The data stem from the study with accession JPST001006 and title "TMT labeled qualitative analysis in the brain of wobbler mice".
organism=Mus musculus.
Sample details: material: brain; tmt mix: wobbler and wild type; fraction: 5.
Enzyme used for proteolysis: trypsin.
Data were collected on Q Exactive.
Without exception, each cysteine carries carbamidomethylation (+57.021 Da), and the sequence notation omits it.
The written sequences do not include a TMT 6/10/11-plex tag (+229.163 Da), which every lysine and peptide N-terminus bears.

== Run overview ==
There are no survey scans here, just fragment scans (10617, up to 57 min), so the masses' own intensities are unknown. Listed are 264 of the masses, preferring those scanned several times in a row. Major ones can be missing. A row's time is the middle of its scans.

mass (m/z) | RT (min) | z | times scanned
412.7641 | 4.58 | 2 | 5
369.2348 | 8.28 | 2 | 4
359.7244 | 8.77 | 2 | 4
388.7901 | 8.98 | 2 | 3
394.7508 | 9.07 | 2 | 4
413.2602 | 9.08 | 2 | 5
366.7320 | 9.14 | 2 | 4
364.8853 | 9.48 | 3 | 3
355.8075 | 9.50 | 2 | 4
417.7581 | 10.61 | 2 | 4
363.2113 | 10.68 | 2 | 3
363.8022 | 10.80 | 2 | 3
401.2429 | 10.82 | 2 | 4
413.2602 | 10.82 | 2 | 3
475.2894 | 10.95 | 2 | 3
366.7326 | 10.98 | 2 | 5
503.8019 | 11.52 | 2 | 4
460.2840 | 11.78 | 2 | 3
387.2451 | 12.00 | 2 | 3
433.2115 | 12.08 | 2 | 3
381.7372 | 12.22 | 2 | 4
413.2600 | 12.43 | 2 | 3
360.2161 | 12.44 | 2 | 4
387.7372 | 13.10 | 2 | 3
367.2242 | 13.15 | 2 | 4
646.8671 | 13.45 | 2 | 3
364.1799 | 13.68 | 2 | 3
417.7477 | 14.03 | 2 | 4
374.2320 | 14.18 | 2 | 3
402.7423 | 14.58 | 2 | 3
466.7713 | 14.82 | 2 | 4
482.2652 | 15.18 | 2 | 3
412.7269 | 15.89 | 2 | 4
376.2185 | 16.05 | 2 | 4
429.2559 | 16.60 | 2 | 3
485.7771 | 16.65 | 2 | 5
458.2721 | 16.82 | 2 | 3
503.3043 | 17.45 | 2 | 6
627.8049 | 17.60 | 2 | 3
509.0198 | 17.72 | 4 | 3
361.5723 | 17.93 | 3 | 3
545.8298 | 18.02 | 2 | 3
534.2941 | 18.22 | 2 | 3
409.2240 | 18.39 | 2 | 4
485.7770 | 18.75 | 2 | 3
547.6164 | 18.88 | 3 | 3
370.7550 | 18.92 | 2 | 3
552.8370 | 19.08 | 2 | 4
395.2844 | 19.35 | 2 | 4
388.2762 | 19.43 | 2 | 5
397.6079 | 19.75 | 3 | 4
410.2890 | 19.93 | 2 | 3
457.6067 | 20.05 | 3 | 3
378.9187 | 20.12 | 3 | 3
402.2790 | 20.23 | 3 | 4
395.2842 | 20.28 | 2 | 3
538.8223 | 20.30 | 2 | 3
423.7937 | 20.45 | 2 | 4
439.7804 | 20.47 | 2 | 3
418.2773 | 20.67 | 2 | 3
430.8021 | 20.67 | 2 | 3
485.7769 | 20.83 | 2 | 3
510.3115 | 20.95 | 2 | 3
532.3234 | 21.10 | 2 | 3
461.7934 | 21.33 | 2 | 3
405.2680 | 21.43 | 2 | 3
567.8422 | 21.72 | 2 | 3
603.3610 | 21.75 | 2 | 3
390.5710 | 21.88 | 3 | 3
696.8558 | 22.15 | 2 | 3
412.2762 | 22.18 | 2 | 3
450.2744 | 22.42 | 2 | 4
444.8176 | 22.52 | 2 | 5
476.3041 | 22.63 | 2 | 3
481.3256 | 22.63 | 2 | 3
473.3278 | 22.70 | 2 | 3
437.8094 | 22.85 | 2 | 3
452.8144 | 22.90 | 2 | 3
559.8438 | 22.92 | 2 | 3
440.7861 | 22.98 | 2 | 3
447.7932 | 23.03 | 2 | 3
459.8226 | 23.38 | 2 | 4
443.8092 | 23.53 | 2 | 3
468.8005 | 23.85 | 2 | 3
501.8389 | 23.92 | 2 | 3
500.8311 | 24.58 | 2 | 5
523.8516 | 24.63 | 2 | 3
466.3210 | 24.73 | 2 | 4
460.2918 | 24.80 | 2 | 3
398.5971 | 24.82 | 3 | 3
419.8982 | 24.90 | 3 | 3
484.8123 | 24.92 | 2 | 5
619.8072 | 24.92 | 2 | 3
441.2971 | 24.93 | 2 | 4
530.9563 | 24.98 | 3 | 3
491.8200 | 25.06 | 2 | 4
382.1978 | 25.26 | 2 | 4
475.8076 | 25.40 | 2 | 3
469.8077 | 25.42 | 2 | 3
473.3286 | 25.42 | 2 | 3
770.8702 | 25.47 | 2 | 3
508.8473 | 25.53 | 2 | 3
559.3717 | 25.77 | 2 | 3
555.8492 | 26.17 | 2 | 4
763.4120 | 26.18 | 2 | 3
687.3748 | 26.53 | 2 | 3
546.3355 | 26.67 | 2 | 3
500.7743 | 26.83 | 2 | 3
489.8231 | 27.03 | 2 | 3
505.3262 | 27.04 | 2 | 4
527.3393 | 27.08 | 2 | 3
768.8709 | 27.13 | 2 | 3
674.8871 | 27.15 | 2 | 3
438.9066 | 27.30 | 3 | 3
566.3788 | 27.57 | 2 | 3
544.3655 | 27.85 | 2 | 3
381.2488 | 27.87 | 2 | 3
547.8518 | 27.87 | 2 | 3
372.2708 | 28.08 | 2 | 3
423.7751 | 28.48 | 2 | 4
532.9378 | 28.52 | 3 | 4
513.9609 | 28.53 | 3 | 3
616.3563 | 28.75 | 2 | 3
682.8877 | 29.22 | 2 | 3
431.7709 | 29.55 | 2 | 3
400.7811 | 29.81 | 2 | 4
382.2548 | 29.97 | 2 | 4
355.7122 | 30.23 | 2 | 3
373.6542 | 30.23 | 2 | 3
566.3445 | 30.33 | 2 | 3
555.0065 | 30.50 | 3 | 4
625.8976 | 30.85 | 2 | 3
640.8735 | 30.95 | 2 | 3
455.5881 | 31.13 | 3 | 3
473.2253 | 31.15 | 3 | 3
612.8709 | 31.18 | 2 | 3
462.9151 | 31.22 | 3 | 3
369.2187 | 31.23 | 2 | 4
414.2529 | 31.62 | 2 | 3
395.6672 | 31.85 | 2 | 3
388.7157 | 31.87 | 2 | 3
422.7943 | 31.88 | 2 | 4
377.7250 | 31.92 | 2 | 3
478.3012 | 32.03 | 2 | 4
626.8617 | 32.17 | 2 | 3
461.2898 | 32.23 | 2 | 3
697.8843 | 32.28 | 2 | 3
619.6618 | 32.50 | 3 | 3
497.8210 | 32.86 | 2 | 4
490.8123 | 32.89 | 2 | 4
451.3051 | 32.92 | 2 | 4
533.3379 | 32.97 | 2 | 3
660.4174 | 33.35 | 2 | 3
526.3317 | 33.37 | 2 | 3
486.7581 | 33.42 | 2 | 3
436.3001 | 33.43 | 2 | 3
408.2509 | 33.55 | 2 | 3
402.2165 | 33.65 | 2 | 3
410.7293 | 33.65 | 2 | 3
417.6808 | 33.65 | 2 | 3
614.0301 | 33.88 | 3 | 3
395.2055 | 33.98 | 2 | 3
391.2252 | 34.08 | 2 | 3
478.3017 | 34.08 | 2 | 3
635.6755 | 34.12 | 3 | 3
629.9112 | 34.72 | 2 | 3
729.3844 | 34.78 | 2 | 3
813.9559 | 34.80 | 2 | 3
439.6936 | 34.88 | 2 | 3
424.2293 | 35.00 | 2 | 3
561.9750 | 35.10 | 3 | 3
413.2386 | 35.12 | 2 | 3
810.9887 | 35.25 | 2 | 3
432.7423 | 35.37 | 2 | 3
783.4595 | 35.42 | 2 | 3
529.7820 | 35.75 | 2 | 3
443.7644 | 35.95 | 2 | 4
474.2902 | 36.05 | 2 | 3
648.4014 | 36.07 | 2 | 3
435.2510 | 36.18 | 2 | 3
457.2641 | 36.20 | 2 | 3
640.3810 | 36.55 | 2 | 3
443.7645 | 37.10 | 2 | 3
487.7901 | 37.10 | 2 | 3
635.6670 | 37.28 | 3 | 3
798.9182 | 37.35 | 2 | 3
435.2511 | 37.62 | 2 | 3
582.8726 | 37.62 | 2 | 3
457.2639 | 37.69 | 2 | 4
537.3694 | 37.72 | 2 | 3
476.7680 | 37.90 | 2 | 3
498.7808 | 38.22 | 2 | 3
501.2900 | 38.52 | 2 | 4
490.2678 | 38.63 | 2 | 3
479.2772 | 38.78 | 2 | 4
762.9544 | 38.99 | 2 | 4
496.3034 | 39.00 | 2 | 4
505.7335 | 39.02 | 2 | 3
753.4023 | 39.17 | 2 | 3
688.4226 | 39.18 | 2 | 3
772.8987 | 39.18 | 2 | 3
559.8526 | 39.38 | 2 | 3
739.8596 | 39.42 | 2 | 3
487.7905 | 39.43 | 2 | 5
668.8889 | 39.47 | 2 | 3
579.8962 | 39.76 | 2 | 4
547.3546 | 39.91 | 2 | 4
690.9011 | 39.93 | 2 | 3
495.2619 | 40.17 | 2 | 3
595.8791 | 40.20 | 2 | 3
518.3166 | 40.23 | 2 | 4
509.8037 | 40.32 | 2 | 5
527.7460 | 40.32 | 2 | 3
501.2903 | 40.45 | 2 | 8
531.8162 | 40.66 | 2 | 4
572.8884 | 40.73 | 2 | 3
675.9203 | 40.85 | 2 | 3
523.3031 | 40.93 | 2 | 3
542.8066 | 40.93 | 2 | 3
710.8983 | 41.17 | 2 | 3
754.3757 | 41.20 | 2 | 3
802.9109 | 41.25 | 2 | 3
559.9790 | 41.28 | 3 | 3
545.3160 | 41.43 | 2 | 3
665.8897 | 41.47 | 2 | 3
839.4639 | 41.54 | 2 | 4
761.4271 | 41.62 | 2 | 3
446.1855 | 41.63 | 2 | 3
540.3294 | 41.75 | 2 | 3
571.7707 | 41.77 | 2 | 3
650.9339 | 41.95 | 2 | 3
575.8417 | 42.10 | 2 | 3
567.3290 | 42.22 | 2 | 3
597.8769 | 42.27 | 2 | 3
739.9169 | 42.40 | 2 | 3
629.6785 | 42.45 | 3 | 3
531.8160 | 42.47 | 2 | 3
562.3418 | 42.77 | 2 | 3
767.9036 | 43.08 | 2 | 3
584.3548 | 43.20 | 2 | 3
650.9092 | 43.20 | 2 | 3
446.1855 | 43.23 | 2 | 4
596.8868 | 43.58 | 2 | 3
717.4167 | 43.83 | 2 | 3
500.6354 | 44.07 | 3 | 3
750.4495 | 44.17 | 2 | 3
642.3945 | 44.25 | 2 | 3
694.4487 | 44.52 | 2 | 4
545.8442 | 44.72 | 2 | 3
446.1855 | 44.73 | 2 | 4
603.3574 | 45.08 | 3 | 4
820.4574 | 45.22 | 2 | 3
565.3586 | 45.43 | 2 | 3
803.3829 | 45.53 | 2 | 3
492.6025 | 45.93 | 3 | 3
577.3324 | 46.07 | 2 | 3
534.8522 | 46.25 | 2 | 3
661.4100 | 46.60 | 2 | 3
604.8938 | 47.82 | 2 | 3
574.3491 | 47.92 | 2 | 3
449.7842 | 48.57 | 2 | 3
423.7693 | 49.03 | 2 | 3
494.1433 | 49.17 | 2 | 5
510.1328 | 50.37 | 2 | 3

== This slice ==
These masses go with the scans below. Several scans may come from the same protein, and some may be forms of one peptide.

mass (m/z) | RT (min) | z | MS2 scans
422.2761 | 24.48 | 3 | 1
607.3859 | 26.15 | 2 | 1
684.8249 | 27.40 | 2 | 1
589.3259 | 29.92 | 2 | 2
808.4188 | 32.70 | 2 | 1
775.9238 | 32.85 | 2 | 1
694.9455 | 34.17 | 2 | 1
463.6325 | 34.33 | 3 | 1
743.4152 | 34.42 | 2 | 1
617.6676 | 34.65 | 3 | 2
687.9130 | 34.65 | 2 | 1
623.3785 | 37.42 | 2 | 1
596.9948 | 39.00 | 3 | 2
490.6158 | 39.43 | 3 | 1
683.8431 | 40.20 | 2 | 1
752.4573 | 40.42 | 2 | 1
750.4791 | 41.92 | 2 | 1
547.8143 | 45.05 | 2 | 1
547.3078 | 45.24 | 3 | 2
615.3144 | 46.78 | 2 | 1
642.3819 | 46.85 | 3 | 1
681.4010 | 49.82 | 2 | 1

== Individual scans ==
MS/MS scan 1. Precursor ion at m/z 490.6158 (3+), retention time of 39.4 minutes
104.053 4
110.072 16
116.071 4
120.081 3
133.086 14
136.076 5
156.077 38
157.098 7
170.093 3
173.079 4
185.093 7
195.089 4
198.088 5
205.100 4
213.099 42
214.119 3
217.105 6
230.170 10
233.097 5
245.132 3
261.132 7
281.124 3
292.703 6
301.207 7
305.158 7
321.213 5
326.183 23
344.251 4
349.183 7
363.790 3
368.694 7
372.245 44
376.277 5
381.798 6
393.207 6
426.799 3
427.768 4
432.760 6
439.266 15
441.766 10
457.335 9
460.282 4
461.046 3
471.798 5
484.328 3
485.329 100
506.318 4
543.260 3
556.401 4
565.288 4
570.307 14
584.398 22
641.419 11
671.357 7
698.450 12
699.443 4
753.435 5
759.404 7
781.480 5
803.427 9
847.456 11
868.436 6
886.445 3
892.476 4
Proposed peptide: AALVGGTTMIIGH
ID confidence: firm, 99%
Source protein: Dihydropyrimidinase-related protein 5 (Dpysl5, Q9EQF6)
Peak annotations: {"485.329": "b3", "372.245": "b2", "213.099": "y2", "156.077": "y1", "326.183": "y3", "584.398": "b4", "110.072": "H immonium", "439.266": "y4", "570.307": "y5", "641.419": "b5", "230.170": "tag ion", "457.335": "a3", "157.098": "int(VG)", "671.357": "y6", "301.207": "b1", "868.436": "y9-H2O", "233.097": "int(TM)", "781.480": "b7-H2O", "195.089": "y2-H2O", "205.100": "int(TM-CO)", "104.053": "M immonium", "344.251": "a2", "556.401": "a4", "245.132": "int(MI)", "886.445": "y9", "214.119": "int(VGG)"}

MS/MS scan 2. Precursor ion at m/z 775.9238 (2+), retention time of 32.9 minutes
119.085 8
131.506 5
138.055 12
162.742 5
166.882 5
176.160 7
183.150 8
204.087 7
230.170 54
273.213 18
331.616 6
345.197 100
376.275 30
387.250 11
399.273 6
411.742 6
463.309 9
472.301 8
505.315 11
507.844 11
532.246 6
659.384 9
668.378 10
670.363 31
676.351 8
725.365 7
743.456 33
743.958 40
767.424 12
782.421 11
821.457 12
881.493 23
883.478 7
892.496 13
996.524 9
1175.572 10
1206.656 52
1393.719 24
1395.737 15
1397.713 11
Proposed peptide: DPIDVNYEK
ID confidence: firm, 99%
Source protein: Poly [ADP-ribose] polymerase 1 (Parp1, P11103)
Peak annotations: {"345.197": "b1", "230.170": "tag ion", "1206.656": "y8", "670.363": "b4", "376.275": "y1", "881.493": "y5", "767.424": "precursor-NH3²⁺", "782.421": "y4", "505.315": "y2", "668.378": "y3", "1175.572": "b8", "996.524": "y6", "883.478": "b6"}

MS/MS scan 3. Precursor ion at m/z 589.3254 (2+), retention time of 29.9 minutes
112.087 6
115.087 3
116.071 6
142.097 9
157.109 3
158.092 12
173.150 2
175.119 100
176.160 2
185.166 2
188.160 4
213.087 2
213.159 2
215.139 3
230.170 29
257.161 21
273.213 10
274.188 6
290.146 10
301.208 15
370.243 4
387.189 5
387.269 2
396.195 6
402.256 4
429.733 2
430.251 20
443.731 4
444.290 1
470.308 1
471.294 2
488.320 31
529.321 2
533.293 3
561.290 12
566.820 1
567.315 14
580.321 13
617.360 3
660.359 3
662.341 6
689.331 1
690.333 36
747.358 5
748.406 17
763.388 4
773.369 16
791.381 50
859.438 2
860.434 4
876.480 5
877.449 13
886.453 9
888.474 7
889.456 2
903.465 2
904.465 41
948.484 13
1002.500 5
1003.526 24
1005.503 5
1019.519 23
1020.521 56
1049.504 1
Proposed peptide: AEMETLVR
ID confidence: firm, 99%
Source protein: Dihydropyrimidinase-related protein 5 (Dpysl5, Q9EQF6)
Peak annotations: {"175.119": "y1", "791.381": "b5", "904.465": "b6", "690.333": "b4", "488.320": "y4", "230.170": "tag ion", "1003.526": "b7", "257.161": "y2-NH3", "430.251": "b2", "748.406": "y6", "773.369": "b5-H2O", "301.208": "b1", "877.449": "y7", "580.321": "precursor-H2O²⁺", "158.092": "y1-NH3", "561.290": "b3", "273.213": "a1", "886.453": "b6-H2O", "662.341": "a4", "112.087": "R-NH3 immonium", "274.188": "y2", "370.243": "y3-NH3", "763.388": "a5", "402.256": "a2", "617.360": "y5", "157.109": "y1-H2O", "215.139": "int(TL)", "533.293": "a3", "387.269": "y3", "185.166": "int(LV-CO)", "471.294": "y4-NH3", "213.159": "int(LV)", "859.438": "y7-H2O", "470.308": "y4-H2O"}

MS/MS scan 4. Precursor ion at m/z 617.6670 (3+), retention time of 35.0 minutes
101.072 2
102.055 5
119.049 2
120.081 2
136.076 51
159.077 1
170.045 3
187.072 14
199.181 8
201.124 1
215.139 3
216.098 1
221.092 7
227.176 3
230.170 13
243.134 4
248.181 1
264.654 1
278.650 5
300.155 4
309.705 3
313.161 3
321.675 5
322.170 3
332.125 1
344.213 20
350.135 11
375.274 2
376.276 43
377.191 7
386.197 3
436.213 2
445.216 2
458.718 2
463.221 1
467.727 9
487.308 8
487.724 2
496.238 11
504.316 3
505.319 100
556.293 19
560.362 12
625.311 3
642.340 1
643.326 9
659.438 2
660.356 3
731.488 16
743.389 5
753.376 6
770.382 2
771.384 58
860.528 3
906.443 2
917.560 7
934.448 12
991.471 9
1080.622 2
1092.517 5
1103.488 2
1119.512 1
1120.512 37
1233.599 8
Proposed peptide: NPDSQYGELIEK
ID confidence: firm, 99%
Source protein: UMP-CMP kinase (Cmpk1, Q9DBP5)
Peak annotations: {"505.319": "y2", "771.384": "b5", "136.076": "Y immonium", "376.276": "y1", "1120.512": "b8", "344.213": "b1", "556.293": "b3", "731.488": "y4", "187.072": "int(GE)", "230.170": "tag ion", "934.448": "b6", "350.135": "int(YGE)", "991.471": "b7", "643.326": "b4", "487.308": "y2-H2O", "199.181": "int(LI-CO)", "1233.599": "b9", "917.560": "y6", "221.092": "int(YG)", "753.376": "b5-H2O", "743.389": "a5", "102.055": "E immonium", "1092.517": "a8", "300.155": "int(GEL)", "243.134": "int(EL)", "227.176": "int(LI)", "215.139": "int(EL-CO)", "309.705": "y3²⁺", "860.528": "y5", "625.311": "b4-H2O", "101.072": "Q immonium", "1080.622": "y7", "1103.488": "b8-NH3", "463.221": "int(YGEL)", "159.077": "int(GE-CO)", "216.098": "int(SQ)", "332.125": "int(YGE-H2O)"}

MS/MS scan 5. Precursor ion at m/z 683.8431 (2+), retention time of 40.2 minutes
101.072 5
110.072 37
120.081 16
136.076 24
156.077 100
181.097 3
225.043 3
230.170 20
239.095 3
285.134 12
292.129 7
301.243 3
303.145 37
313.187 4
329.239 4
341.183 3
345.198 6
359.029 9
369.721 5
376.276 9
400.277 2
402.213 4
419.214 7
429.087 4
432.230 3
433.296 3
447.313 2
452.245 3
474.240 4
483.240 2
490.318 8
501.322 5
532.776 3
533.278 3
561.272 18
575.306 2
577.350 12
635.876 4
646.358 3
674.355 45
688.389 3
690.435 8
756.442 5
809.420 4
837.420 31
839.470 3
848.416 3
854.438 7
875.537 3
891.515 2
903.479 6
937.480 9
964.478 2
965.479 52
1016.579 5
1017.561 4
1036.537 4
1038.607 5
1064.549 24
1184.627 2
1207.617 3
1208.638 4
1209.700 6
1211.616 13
Proposed peptide: DSELYQVFH
ID confidence: firm, 99%
Source protein: Dihydropyrimidinase-related protein 5 (Dpysl5, Q9EQF6)
Peak annotations: {"156.077": "y1", "965.479": "b6", "674.355": "b4", "110.072": "H immonium", "303.145": "y2", "837.420": "b5", "1064.549": "b7", "136.076": "Y immonium", "230.170": "tag ion", "561.272": "b3", "120.081": "F immonium", "1211.616": "b8", "285.134": "y2-H2O", "937.480": "a6", "292.129": "int(YQ)", "345.198": "b1", "101.072": "Q immonium", "402.213": "y3", "809.420": "a5", "646.358": "a4", "432.230": "b2", "533.278": "a3"}

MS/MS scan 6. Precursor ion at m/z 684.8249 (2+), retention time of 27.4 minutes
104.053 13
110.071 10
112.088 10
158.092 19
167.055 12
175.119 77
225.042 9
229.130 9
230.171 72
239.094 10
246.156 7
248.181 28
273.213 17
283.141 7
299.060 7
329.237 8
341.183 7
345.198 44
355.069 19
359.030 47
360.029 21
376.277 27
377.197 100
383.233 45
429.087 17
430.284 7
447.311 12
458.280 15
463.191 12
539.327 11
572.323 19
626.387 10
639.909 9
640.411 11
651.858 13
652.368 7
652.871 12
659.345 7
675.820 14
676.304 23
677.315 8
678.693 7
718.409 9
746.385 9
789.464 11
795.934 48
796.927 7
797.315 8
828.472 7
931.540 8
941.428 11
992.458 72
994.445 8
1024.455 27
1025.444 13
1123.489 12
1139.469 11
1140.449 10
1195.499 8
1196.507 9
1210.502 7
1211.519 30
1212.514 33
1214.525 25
Proposed peptide: DLNSSMDMAR
ID confidence: firm, 99%
Source protein: a variant or close relative of Ras/Rap GTPase-activating protein SynGAP (Syngap1, F6SEU4)
Peak annotations: {"377.197": "y3", "175.119": "y1", "992.458": "b7", "230.171": "tag ion", "345.198": "b1", "1024.455": "y9", "676.304": "precursor-NH3²⁺", "572.323": "b3", "158.092": "y1-NH3", "458.280": "b2", "675.820": "precursor-H2O²⁺", "104.053": "M immonium", "1123.489": "b8", "112.088": "R-NH3 immonium", "746.385": "b5", "229.130": "y2-NH3", "797.315": "y7", "430.284": "a2", "659.345": "b4", "246.156": "y2"}

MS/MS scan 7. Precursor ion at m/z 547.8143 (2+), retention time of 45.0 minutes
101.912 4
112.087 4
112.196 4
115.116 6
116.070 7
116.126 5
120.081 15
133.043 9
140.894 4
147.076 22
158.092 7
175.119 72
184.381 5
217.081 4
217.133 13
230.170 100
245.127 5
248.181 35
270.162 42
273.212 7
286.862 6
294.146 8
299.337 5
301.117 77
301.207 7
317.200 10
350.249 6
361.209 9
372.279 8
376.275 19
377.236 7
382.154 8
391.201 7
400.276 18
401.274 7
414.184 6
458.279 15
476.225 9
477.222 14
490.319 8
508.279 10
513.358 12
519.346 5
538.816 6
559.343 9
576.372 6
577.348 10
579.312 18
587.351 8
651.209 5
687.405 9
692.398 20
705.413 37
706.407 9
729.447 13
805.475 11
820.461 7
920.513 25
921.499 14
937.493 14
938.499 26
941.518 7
Proposed peptide: MFAILDR
ID confidence: good, 95%
Source protein: Exocyst complex component 3 (Exoc3, Q6KAR6)
Peak annotations: {"230.170": "tag ion", "175.119": "y1", "920.513": "b6", "692.398": "b4", "579.312": "b3", "120.081": "F immonium", "805.475": "b5", "508.279": "b2", "361.209": "b1", "587.351": "y5", "158.092": "y1-NH3", "538.816": "precursor-H2O²⁺", "112.087": "R-NH3 immonium"}

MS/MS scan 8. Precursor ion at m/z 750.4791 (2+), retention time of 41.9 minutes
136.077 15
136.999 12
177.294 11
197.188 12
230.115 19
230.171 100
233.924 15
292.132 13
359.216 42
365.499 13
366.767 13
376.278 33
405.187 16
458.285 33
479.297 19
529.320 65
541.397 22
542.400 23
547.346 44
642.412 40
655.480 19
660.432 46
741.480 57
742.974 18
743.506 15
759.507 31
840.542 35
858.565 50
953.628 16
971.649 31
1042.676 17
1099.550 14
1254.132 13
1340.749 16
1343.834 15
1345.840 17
Proposed peptide: EVAIVVLGNK
ID confidence: firm, 99%
Source protein: NF-kappa-B inhibitor-interacting Ras-like protein 1 (Nkiras1, Q8CEC5)
Peak annotations: {"230.171": "tag ion", "529.320": "b3", "741.480": "b5", "858.565": "y6", "660.432": "y4", "547.346": "y3", "359.216": "b1", "642.412": "b4", "840.542": "b6", "458.285": "b2", "376.278": "y1", "759.507": "y5", "971.649": "y7", "1042.676": "y8", "953.628": "b7"}

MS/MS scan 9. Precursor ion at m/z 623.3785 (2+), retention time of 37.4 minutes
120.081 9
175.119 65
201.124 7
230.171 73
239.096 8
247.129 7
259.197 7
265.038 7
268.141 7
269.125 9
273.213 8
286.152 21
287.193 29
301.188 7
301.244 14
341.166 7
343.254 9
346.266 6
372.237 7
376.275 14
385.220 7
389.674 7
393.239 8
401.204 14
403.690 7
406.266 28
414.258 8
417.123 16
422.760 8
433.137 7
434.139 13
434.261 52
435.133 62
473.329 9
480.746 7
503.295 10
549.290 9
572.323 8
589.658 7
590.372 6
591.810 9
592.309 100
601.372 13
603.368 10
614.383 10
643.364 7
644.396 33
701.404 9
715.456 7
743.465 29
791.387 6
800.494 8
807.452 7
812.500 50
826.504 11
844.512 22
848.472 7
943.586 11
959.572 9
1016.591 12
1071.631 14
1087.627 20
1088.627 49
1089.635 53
Proposed peptide: GFPLVTVQR
ID confidence: firm, 99%
Source protein: Leucyl-cystinyl aminopeptidase (Lnpep, Q8C129)
Peak annotations: {"230.171": "tag ion", "175.119": "y1", "434.261": "b2", "812.500": "y7", "644.396": "b4", "743.465": "b5", "287.193": "b1", "406.266": "a2", "844.512": "b6", "286.152": "y2-NH3", "1071.631": "b8", "826.504": "b6-H2O", "943.586": "b7", "503.295": "y4", "614.383": "precursor-H2O²⁺", "120.081": "F immonium", "959.572": "y8", "715.456": "y6", "259.197": "a1", "385.220": "y3-NH3"}

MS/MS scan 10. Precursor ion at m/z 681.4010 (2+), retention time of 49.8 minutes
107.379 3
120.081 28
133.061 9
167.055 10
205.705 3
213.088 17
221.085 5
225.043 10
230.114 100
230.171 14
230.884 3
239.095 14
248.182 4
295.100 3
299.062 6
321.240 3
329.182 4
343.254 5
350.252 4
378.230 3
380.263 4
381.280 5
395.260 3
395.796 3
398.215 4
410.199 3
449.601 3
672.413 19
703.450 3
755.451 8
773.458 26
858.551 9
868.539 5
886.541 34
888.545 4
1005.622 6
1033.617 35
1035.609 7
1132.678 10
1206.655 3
Proposed peptide: LTLDTIFVPN
ID confidence: firm, 99%
Source protein: Non-selective voltage-gated ion channel VDAC3 (Vdac3, Q60931)
Peak annotations: {"230.114": "y2", "1033.617": "b7", "886.541": "b6", "120.081": "F immonium", "773.458": "b5", "672.413": "b4", "213.088": "y2-NH3", "230.171": "tag ion", "1132.678": "b8", "133.061": "y1", "858.551": "a6", "755.451": "b5-H2O", "1005.622": "a7", "343.254": "b1", "868.539": "b6-H2O", "329.182": "y3"}

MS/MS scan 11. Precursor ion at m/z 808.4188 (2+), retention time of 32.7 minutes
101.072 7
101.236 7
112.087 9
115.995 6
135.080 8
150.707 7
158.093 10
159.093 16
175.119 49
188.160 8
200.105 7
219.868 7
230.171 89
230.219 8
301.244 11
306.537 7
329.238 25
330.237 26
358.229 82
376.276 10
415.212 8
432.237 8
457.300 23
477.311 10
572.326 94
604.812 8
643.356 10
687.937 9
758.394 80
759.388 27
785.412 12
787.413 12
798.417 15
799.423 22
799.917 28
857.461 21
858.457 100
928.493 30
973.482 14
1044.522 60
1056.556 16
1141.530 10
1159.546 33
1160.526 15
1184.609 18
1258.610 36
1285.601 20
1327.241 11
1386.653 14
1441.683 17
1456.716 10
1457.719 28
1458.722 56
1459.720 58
Proposed peptide: QVDADVAQQWAR
ID confidence: firm, 99%
Source protein: NF-kappa-B inhibitor-interacting Ras-like protein 1 (Nkiras1, Q8CEC5)
Peak annotations: {"858.457": "y7", "572.326": "b3", "230.171": "tag ion", "358.229": "b1", "758.394": "b5", "1044.522": "y9", "175.119": "y1", "1258.610": "y11", "1159.546": "y10", "928.493": "b7", "799.917": "precursor-NH3²⁺", "759.388": "y6", "330.237": "a1", "457.300": "b2", "799.423": "precursor-H2O²⁺", "857.461": "b6", "1184.609": "b9", "1056.556": "b8", "159.093": "W immonium", "973.482": "y8", "1141.530": "y10-H2O", "158.093": "y1-NH3", "643.356": "b4", "112.087": "R-NH3 immonium", "415.212": "y3-NH3", "432.237": "y3", "200.105": "int(AQ)", "101.072": "Q immonium"}

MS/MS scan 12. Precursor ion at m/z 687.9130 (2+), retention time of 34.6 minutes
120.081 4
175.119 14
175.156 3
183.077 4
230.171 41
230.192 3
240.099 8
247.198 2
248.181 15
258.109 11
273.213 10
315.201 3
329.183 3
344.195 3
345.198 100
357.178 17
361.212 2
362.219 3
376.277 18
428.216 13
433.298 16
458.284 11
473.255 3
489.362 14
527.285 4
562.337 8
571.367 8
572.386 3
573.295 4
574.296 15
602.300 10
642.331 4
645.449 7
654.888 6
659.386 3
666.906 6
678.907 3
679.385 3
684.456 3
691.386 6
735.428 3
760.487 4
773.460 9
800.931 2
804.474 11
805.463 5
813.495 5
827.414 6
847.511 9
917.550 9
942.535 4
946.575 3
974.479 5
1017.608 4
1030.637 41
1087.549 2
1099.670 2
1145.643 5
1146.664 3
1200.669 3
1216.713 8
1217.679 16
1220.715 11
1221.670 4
Proposed peptide: N[Deamidated]IILEEGK
ID confidence: firm, 99%
Source protein: Cofilin-1 (Cfl1, P18760)
Peak annotations: {"345.198": "b1", "1030.637": "y7", "230.171": "tag ion", "376.277": "y1", "433.298": "y2", "458.284": "b2", "804.474": "y5", "917.550": "y6", "562.337": "y3", "571.367": "b3", "691.386": "y4", "813.495": "b5", "942.535": "b6", "684.456": "b4", "678.907": "precursor-H2O²⁺"}

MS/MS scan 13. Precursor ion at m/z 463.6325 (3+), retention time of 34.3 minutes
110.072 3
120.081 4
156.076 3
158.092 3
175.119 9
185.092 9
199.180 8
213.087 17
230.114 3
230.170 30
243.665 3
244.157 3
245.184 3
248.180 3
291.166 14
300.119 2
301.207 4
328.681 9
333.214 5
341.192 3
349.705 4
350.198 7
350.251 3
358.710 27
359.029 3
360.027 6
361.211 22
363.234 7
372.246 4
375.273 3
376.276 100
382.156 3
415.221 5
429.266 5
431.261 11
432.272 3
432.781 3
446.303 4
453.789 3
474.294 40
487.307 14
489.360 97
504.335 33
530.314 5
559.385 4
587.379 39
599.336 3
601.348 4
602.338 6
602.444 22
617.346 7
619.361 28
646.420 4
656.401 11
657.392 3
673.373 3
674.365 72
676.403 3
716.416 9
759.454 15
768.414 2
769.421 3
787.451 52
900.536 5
Proposed peptide: AAGTSGLILK
ID confidence: firm, 99%
Source protein: Inositol-trisphosphate 3-kinase A (Itpka, Q8R071)
Peak annotations: {"376.276": "y1", "489.360": "y2", "674.365": "b6", "787.451": "b7", "230.170": "tag ion", "602.444": "y3", "759.454": "a7", "617.346": "b5", "530.314": "b4", "429.266": "b3", "900.536": "b8", "372.246": "b2", "301.207": "b1", "230.114": "int(AGT)", "599.336": "b5-H2O", "245.184": "y2²⁺"}

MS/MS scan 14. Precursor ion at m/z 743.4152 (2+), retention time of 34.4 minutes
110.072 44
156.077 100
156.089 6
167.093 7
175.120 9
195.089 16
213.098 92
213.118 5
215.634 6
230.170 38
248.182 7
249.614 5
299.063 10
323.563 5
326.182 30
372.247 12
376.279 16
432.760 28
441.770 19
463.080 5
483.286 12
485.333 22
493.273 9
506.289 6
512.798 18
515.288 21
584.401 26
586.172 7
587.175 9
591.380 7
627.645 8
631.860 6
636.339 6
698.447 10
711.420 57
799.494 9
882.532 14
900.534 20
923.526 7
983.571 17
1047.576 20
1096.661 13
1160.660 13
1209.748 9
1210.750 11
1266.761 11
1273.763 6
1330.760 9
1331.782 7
Compared with scan 1, this peptide measures about 15.99 Da heavier. Recurring here: that scan's b2, b3, b4, y1, y2 and y3.
Proposed peptide: AALVGGTTM[Oxidation]IIGH
ID confidence: firm, 99%
Source protein: Dihydropyrimidinase-related protein 5 (Dpysl5, Q9EQF6)
Peak annotations: {"156.077": "y1", "213.098": "y2", "711.420": "precursor-CH4SO²⁺", "110.072": "H immonium", "230.170": "tag ion", "326.182": "y3", "584.401": "b4", "485.333": "b3", "900.534": "b8", "1047.576": "b9", "983.571": "b9-CH4SO", "195.089": "y2-H2O", "882.532": "b8-H2O", "1096.661": "b10-CH4SO", "1160.660": "b10", "372.247": "b2", "1266.761": "b12-CH4SO", "1210.750": "b11-CH4SO iso1", "698.447": "b6", "1209.748": "b11-CH4SO", "799.494": "b7", "1330.760": "b12", "1273.763": "b11"}

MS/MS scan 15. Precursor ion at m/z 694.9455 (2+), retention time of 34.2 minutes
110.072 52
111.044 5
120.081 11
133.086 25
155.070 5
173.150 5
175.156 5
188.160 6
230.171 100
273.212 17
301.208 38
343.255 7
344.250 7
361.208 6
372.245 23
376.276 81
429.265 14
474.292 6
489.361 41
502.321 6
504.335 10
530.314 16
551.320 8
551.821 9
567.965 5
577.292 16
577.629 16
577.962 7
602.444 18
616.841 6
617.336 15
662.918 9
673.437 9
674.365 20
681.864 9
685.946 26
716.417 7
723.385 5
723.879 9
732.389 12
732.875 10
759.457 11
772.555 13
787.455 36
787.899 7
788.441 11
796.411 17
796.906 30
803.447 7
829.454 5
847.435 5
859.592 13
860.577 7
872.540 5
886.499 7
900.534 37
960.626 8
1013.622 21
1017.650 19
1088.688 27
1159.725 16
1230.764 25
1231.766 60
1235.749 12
Same neutral mass as scan 13, in a different charge state and at about the same time. Shared peaks include scan 13's b3, b4, b6, b7, b8, y1, y2 and y3.
Proposed peptide: AAGTSGLILK
ID confidence: firm, 99%
Source protein: Inositol-trisphosphate 3-kinase A (Itpka, Q8R071)
Peak annotations: {"230.171": "tag ion", "376.276": "y1", "489.361": "y2", "301.208": "b1", "900.534": "b8", "787.455": "b7", "1088.688": "y9", "685.946": "precursor-H2O²⁺", "372.245": "b2", "1013.622": "b9", "674.365": "b6", "1017.650": "y8", "602.444": "y3", "273.212": "a1", "530.314": "b4", "429.265": "b3", "859.592": "y6", "772.555": "y5", "759.457": "a7", "960.626": "y7", "344.250": "a2", "502.321": "a4", "872.540": "a8"}

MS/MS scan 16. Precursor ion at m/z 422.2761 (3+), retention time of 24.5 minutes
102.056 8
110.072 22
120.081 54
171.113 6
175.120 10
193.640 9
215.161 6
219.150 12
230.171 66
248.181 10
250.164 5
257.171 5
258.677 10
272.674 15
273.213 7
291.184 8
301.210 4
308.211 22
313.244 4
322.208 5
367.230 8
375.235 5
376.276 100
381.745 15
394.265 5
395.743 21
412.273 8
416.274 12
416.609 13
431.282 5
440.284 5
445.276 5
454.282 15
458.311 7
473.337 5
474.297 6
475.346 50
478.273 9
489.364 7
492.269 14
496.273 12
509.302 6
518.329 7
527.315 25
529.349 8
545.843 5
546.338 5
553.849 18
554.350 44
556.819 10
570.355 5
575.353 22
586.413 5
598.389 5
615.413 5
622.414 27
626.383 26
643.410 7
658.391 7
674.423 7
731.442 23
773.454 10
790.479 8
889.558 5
Proposed peptide: RASVFVK
ID confidence: good, 95%
Source protein: Hsc70-interacting protein (St13, Q99L47)
Peak annotations: {"376.276": "y1", "230.171": "tag ion", "120.081": "F immonium", "475.346": "y2", "622.414": "y3", "626.383": "b4-NH3", "527.315": "b3-NH3", "395.743": "b5²⁺", "272.674": "b3²⁺", "416.609": "precursor-H2O³⁺ iso1", "416.274": "precursor-H2O³⁺", "773.454": "b5-NH3", "193.640": "b1²⁺", "790.479": "b5", "643.410": "b4", "615.413": "a4", "440.284": "y6²⁺", "445.276": "b6²⁺", "322.208": "b4²⁺"}

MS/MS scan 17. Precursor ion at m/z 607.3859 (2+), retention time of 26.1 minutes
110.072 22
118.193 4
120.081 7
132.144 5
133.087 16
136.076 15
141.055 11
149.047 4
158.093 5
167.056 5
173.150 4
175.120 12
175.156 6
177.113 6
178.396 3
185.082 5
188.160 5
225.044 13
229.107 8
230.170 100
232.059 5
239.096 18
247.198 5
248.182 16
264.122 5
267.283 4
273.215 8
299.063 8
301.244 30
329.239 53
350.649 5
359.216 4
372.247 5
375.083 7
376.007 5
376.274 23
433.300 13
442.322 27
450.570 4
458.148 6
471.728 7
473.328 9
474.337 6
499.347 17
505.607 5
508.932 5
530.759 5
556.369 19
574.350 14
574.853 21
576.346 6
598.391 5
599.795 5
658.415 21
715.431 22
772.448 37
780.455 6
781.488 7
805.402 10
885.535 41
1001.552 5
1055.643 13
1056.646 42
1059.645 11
Proposed peptide: VLGGPGAGK
ID confidence: firm, 99%
Source protein: UMP-CMP kinase (Cmpk1, Q9DBP5)
Peak annotations: {"230.170": "tag ion", "329.239": "b1", "885.535": "y8", "772.448": "y7", "301.244": "a1", "442.322": "b2", "376.274": "y1", "715.431": "y6", "658.415": "y5", "556.369": "b4", "499.347": "b3", "433.300": "y2", "781.488": "b7", "598.391": "precursor-H2O²⁺"}

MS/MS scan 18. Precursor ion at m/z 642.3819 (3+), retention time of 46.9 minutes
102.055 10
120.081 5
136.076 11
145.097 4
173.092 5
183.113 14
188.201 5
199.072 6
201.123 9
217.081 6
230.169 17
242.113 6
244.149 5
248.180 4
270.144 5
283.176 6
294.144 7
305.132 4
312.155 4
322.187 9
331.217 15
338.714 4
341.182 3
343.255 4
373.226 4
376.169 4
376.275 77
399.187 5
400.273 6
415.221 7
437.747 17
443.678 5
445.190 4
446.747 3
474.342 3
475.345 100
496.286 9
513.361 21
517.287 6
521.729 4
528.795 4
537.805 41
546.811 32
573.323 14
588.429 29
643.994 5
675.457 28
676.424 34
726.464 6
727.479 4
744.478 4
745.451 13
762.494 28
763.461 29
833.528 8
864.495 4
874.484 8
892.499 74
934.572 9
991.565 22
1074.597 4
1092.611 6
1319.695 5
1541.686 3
Proposed peptide: GLLYSEVTASSLVK
ID confidence: firm, 99%
Source protein: Alpha-adducin (Add1, Q9QYC0)
Peak annotations: {"475.345": "y2", "376.275": "y1", "892.499": "b6", "676.424": "b4", "588.429": "y3", "763.461": "b5", "762.494": "y5", "675.457": "y4", "991.565": "b7", "513.361": "b3", "230.169": "tag ion", "183.113": "int(VT-H2O)", "745.451": "b5-H2O", "136.076": "Y immonium", "102.055": "E immonium", "934.572": "y7", "201.123": "int(VT)", "833.528": "y6", "874.484": "b6-H2O", "199.072": "int(SE-H2O)", "400.273": "b2", "1092.611": "b8", "217.081": "int(SE)", "173.092": "int(TA)", "1319.695": "b11-H2O", "744.478": "y5-H2O", "145.097": "int(TA-CO)", "1074.597": "b8-H2O"}

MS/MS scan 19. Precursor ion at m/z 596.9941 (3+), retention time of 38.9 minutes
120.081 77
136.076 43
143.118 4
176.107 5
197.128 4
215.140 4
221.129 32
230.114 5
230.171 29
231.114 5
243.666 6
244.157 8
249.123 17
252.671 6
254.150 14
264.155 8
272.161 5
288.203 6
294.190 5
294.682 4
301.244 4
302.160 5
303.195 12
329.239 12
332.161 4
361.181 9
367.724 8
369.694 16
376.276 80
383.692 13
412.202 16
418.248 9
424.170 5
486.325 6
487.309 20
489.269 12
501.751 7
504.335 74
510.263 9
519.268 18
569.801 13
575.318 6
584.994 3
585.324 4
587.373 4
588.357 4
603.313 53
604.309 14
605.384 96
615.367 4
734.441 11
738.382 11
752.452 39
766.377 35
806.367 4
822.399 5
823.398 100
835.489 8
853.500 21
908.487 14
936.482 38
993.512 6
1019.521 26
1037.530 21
Proposed peptide: VCNYGLTFTQK
ID confidence: firm, 99%
Source protein: Non-selective voltage-gated ion channel VDAC3 (Vdac3, Q60931)
Peak annotations: {"823.398": "b5", "605.384": "y3", "376.276": "y1", "120.081": "F immonium", "504.335": "y2", "603.313": "b3", "136.076": "Y immonium", "752.452": "y4", "936.482": "b6", "766.377": "b4", "221.129": "int(TF-CO)", "230.171": "tag ion", "1019.521": "b7-H2O", "1037.530": "b7", "853.500": "y5", "487.309": "y2-NH3", "249.123": "int(TF)", "908.487": "a6", "254.150": "int(GLT-H2O)", "489.269": "b2", "329.239": "b1", "303.195": "y3²⁺", "738.382": "a4", "734.441": "y4-H2O", "418.248": "y5-H2O²⁺", "244.157": "y2-NH3²⁺", "835.489": "y5-H2O", "367.724": "y4-H2O²⁺", "575.318": "a3", "252.671": "y2²⁺", "486.325": "y2-H2O", "272.161": "int(GLT)", "230.114": "int(TQ)", "231.114": "int(TF-H2O)", "294.190": "y3-H2O²⁺", "587.373": "y3-H2O", "215.140": "int(LT)", "197.128": "int(LT-H2O)", "294.682": "y3-NH3²⁺", "588.357": "y3-NH3", "585.324": "y8-NH3²⁺", "301.244": "a1", "806.367": "b5-NH3"}

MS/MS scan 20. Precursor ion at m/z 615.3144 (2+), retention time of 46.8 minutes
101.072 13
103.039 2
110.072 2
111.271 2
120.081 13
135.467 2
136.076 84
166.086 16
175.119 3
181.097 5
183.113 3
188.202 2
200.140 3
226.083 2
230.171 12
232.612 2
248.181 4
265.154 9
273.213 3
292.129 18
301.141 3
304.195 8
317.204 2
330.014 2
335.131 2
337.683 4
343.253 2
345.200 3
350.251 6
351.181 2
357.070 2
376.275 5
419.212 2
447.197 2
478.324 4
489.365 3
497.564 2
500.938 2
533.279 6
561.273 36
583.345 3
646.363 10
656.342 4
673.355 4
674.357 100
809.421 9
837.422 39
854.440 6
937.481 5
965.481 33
Against scan 5, this peptide measures about 137.06 Da lighter. Shared peaks include scan 5's b1, b3, b4, b5 and b6. Shifted by that mass: scan 5's y2 to 166.086 (y1 here), y3 to 265.154 (y2 here).
Proposed peptide: DSELYQVF
ID confidence: firm, 99%
Source protein: Dihydropyrimidinase-related protein 5 (Dpysl5, Q9EQF6)
Peak annotations: {"674.357": "b4", "136.076": "Y immonium", "837.422": "b5", "561.273": "b3", "965.481": "b6", "292.129": "int(YQ)", "166.086": "y1", "101.072": "Q immonium", "120.081": "F immonium", "230.171": "tag ion", "646.363": "a4", "265.154": "y2", "809.421": "a5", "533.279": "a3", "937.481": "a6", "656.342": "b4-H2O", "345.200": "b1", "317.204": "a1"}

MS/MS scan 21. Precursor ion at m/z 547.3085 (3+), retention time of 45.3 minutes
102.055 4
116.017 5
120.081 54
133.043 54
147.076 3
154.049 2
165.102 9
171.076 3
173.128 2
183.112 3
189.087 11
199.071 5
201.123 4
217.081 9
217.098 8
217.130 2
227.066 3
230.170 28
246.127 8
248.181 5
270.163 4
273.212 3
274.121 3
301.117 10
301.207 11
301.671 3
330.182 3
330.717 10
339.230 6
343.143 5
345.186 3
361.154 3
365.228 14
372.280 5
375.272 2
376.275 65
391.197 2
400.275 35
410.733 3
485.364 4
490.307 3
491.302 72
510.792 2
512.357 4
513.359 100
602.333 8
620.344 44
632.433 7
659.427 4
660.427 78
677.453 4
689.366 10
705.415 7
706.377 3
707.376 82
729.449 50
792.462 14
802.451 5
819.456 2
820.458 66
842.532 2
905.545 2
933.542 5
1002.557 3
Proposed peptide: AVLFCLSEDK
ID confidence: firm, 99%
Source protein: Cofilin-1 (Cfl1, P18760)
Peak annotations: {"513.359": "b3", "707.376": "y4", "660.427": "b4", "491.302": "y2", "820.458": "b5", "376.275": "y1", "120.081": "F immonium", "133.043": "C(cam) immonium", "620.344": "y3", "400.275": "b2", "230.170": "tag ion", "792.462": "a5", "301.207": "b1", "189.087": "int(SE-CO)", "689.366": "y4-H2O", "217.081": "int(SE)", "246.127": "int(CL-CO)", "602.333": "y3-H2O", "632.433": "a4", "372.280": "a2", "343.143": "int(CLS-H2O)", "933.542": "b6", "199.071": "int(SE-H2O)", "802.451": "b5-H2O", "201.123": "int(LS)", "485.364": "a3", "102.055": "E immonium", "274.121": "int(CL)", "183.112": "int(LS-H2O)", "410.733": "y5²⁺", "361.154": "int(CLS)", "345.186": "y4-H2O²⁺", "273.212": "a1", "1002.557": "b7-H2O", "301.671": "y3-H2O²⁺", "173.128": "int(LS-CO)", "905.545": "a6"}

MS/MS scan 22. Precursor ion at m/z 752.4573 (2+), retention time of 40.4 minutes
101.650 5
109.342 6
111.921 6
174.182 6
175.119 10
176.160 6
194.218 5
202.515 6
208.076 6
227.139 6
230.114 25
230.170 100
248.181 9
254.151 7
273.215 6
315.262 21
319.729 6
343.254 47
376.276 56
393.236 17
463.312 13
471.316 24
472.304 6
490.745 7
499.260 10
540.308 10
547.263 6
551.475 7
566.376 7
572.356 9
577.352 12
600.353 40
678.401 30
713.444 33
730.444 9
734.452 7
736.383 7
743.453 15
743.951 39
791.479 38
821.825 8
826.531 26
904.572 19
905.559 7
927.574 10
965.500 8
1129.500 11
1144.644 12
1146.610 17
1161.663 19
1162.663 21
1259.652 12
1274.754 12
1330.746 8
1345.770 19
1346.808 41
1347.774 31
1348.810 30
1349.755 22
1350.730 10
Proposed peptide: LQEILTNSK
ID confidence: firm, 99%
Source protein: GRIP1-associated protein 1 (Gripap1, Q8VD04)
Peak annotations: {"230.170": "tag ion", "376.276": "y1", "343.254": "b1", "600.353": "b3", "743.951": "precursor-NH3²⁺", "791.479": "y5", "713.444": "b4", "678.401": "y4", "826.531": "b5", "471.316": "b2", "1162.663": "y8 iso1", "315.262": "a1", "1161.663": "y8", "904.572": "y6", "743.453": "precursor-H2O²⁺", "463.312": "y2", "577.352": "y3", "1144.644": "y8-NH3", "927.574": "b6", "572.356": "a3"}

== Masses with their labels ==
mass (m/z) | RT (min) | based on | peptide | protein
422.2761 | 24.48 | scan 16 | RASVFVK | St13
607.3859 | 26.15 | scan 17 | VLGGPGAGK | Cmpk1
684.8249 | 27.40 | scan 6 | DLNSSMDMAR | a variant or close relative of Syngap1
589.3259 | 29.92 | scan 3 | AEMETLVR | Dpysl5
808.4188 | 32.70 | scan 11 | QVDADVAQQWAR | Nkiras1
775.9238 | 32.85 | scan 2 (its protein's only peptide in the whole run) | DPIDVNYEK | Parp1 (rests on one peptide)
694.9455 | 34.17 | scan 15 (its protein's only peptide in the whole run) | AAGTSGLILK | Itpka (rests on one peptide)
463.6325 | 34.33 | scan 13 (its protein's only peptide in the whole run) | AAGTSGLILK | Itpka (rests on one peptide)
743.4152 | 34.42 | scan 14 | AALVGGTTM[Oxidation]IIGH | Dpysl5
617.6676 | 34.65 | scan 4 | NPDSQYGELIEK | Cmpk1
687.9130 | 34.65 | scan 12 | N[Deamidated]IILEEGK | Cfl1
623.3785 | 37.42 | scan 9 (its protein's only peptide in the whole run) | GFPLVTVQR | Lnpep (rests on one peptide)
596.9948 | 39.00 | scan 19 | VCNYGLTFTQK | Vdac3
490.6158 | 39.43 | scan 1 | AALVGGTTMIIGH | Dpysl5
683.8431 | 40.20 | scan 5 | DSELYQVFH | Dpysl5
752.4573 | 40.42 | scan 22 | LQEILTNSK | Gripap1
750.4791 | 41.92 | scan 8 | EVAIVVLGNK | Nkiras1
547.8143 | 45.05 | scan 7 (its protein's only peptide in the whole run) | MFAILDR | Exoc3 (rests on one peptide)
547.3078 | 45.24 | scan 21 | AVLFCLSEDK | Cfl1
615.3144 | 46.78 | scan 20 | DSELYQVF | Dpysl5
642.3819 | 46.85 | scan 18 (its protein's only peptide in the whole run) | GLLYSEVTASSLVK | Add1 (rests on one peptide)
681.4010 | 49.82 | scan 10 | LTLDTIFVPN | Vdac3

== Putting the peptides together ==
- Scans 1, 3, 5, 14 and 20: 4 peptides of Dihydropyrimidinase-related protein 5 (Dpysl5, Q9EQF6). These scans cover residues 88-100, 143-150 and 171-179 of its 564 residues.
- Scans 4 and 17: 2 peptides of UMP-CMP kinase (Cmpk1, Q9DBP5). These scans cover residues 8-16 and 44-55 of its 196 residues.
- Scans 8 and 11: 2 peptides of NF-kappa-B inhibitor-interacting Ras-like protein 1 (Nkiras1, Q8CEC5). These scans cover residues 112-121 and 129-140 of its 192 residues.
- Scans 10 and 19: 2 peptides of Non-selective voltage-gated ion channel VDAC3 (Vdac3, Q60931). These scans cover residues 64-74 and 97-106 of its 283 residues.
- Scans 12 and 21: 2 peptides of Cofilin-1 (Cfl1, P18760). These scans cover residues 35-44 and 46-53 of its 166 residues.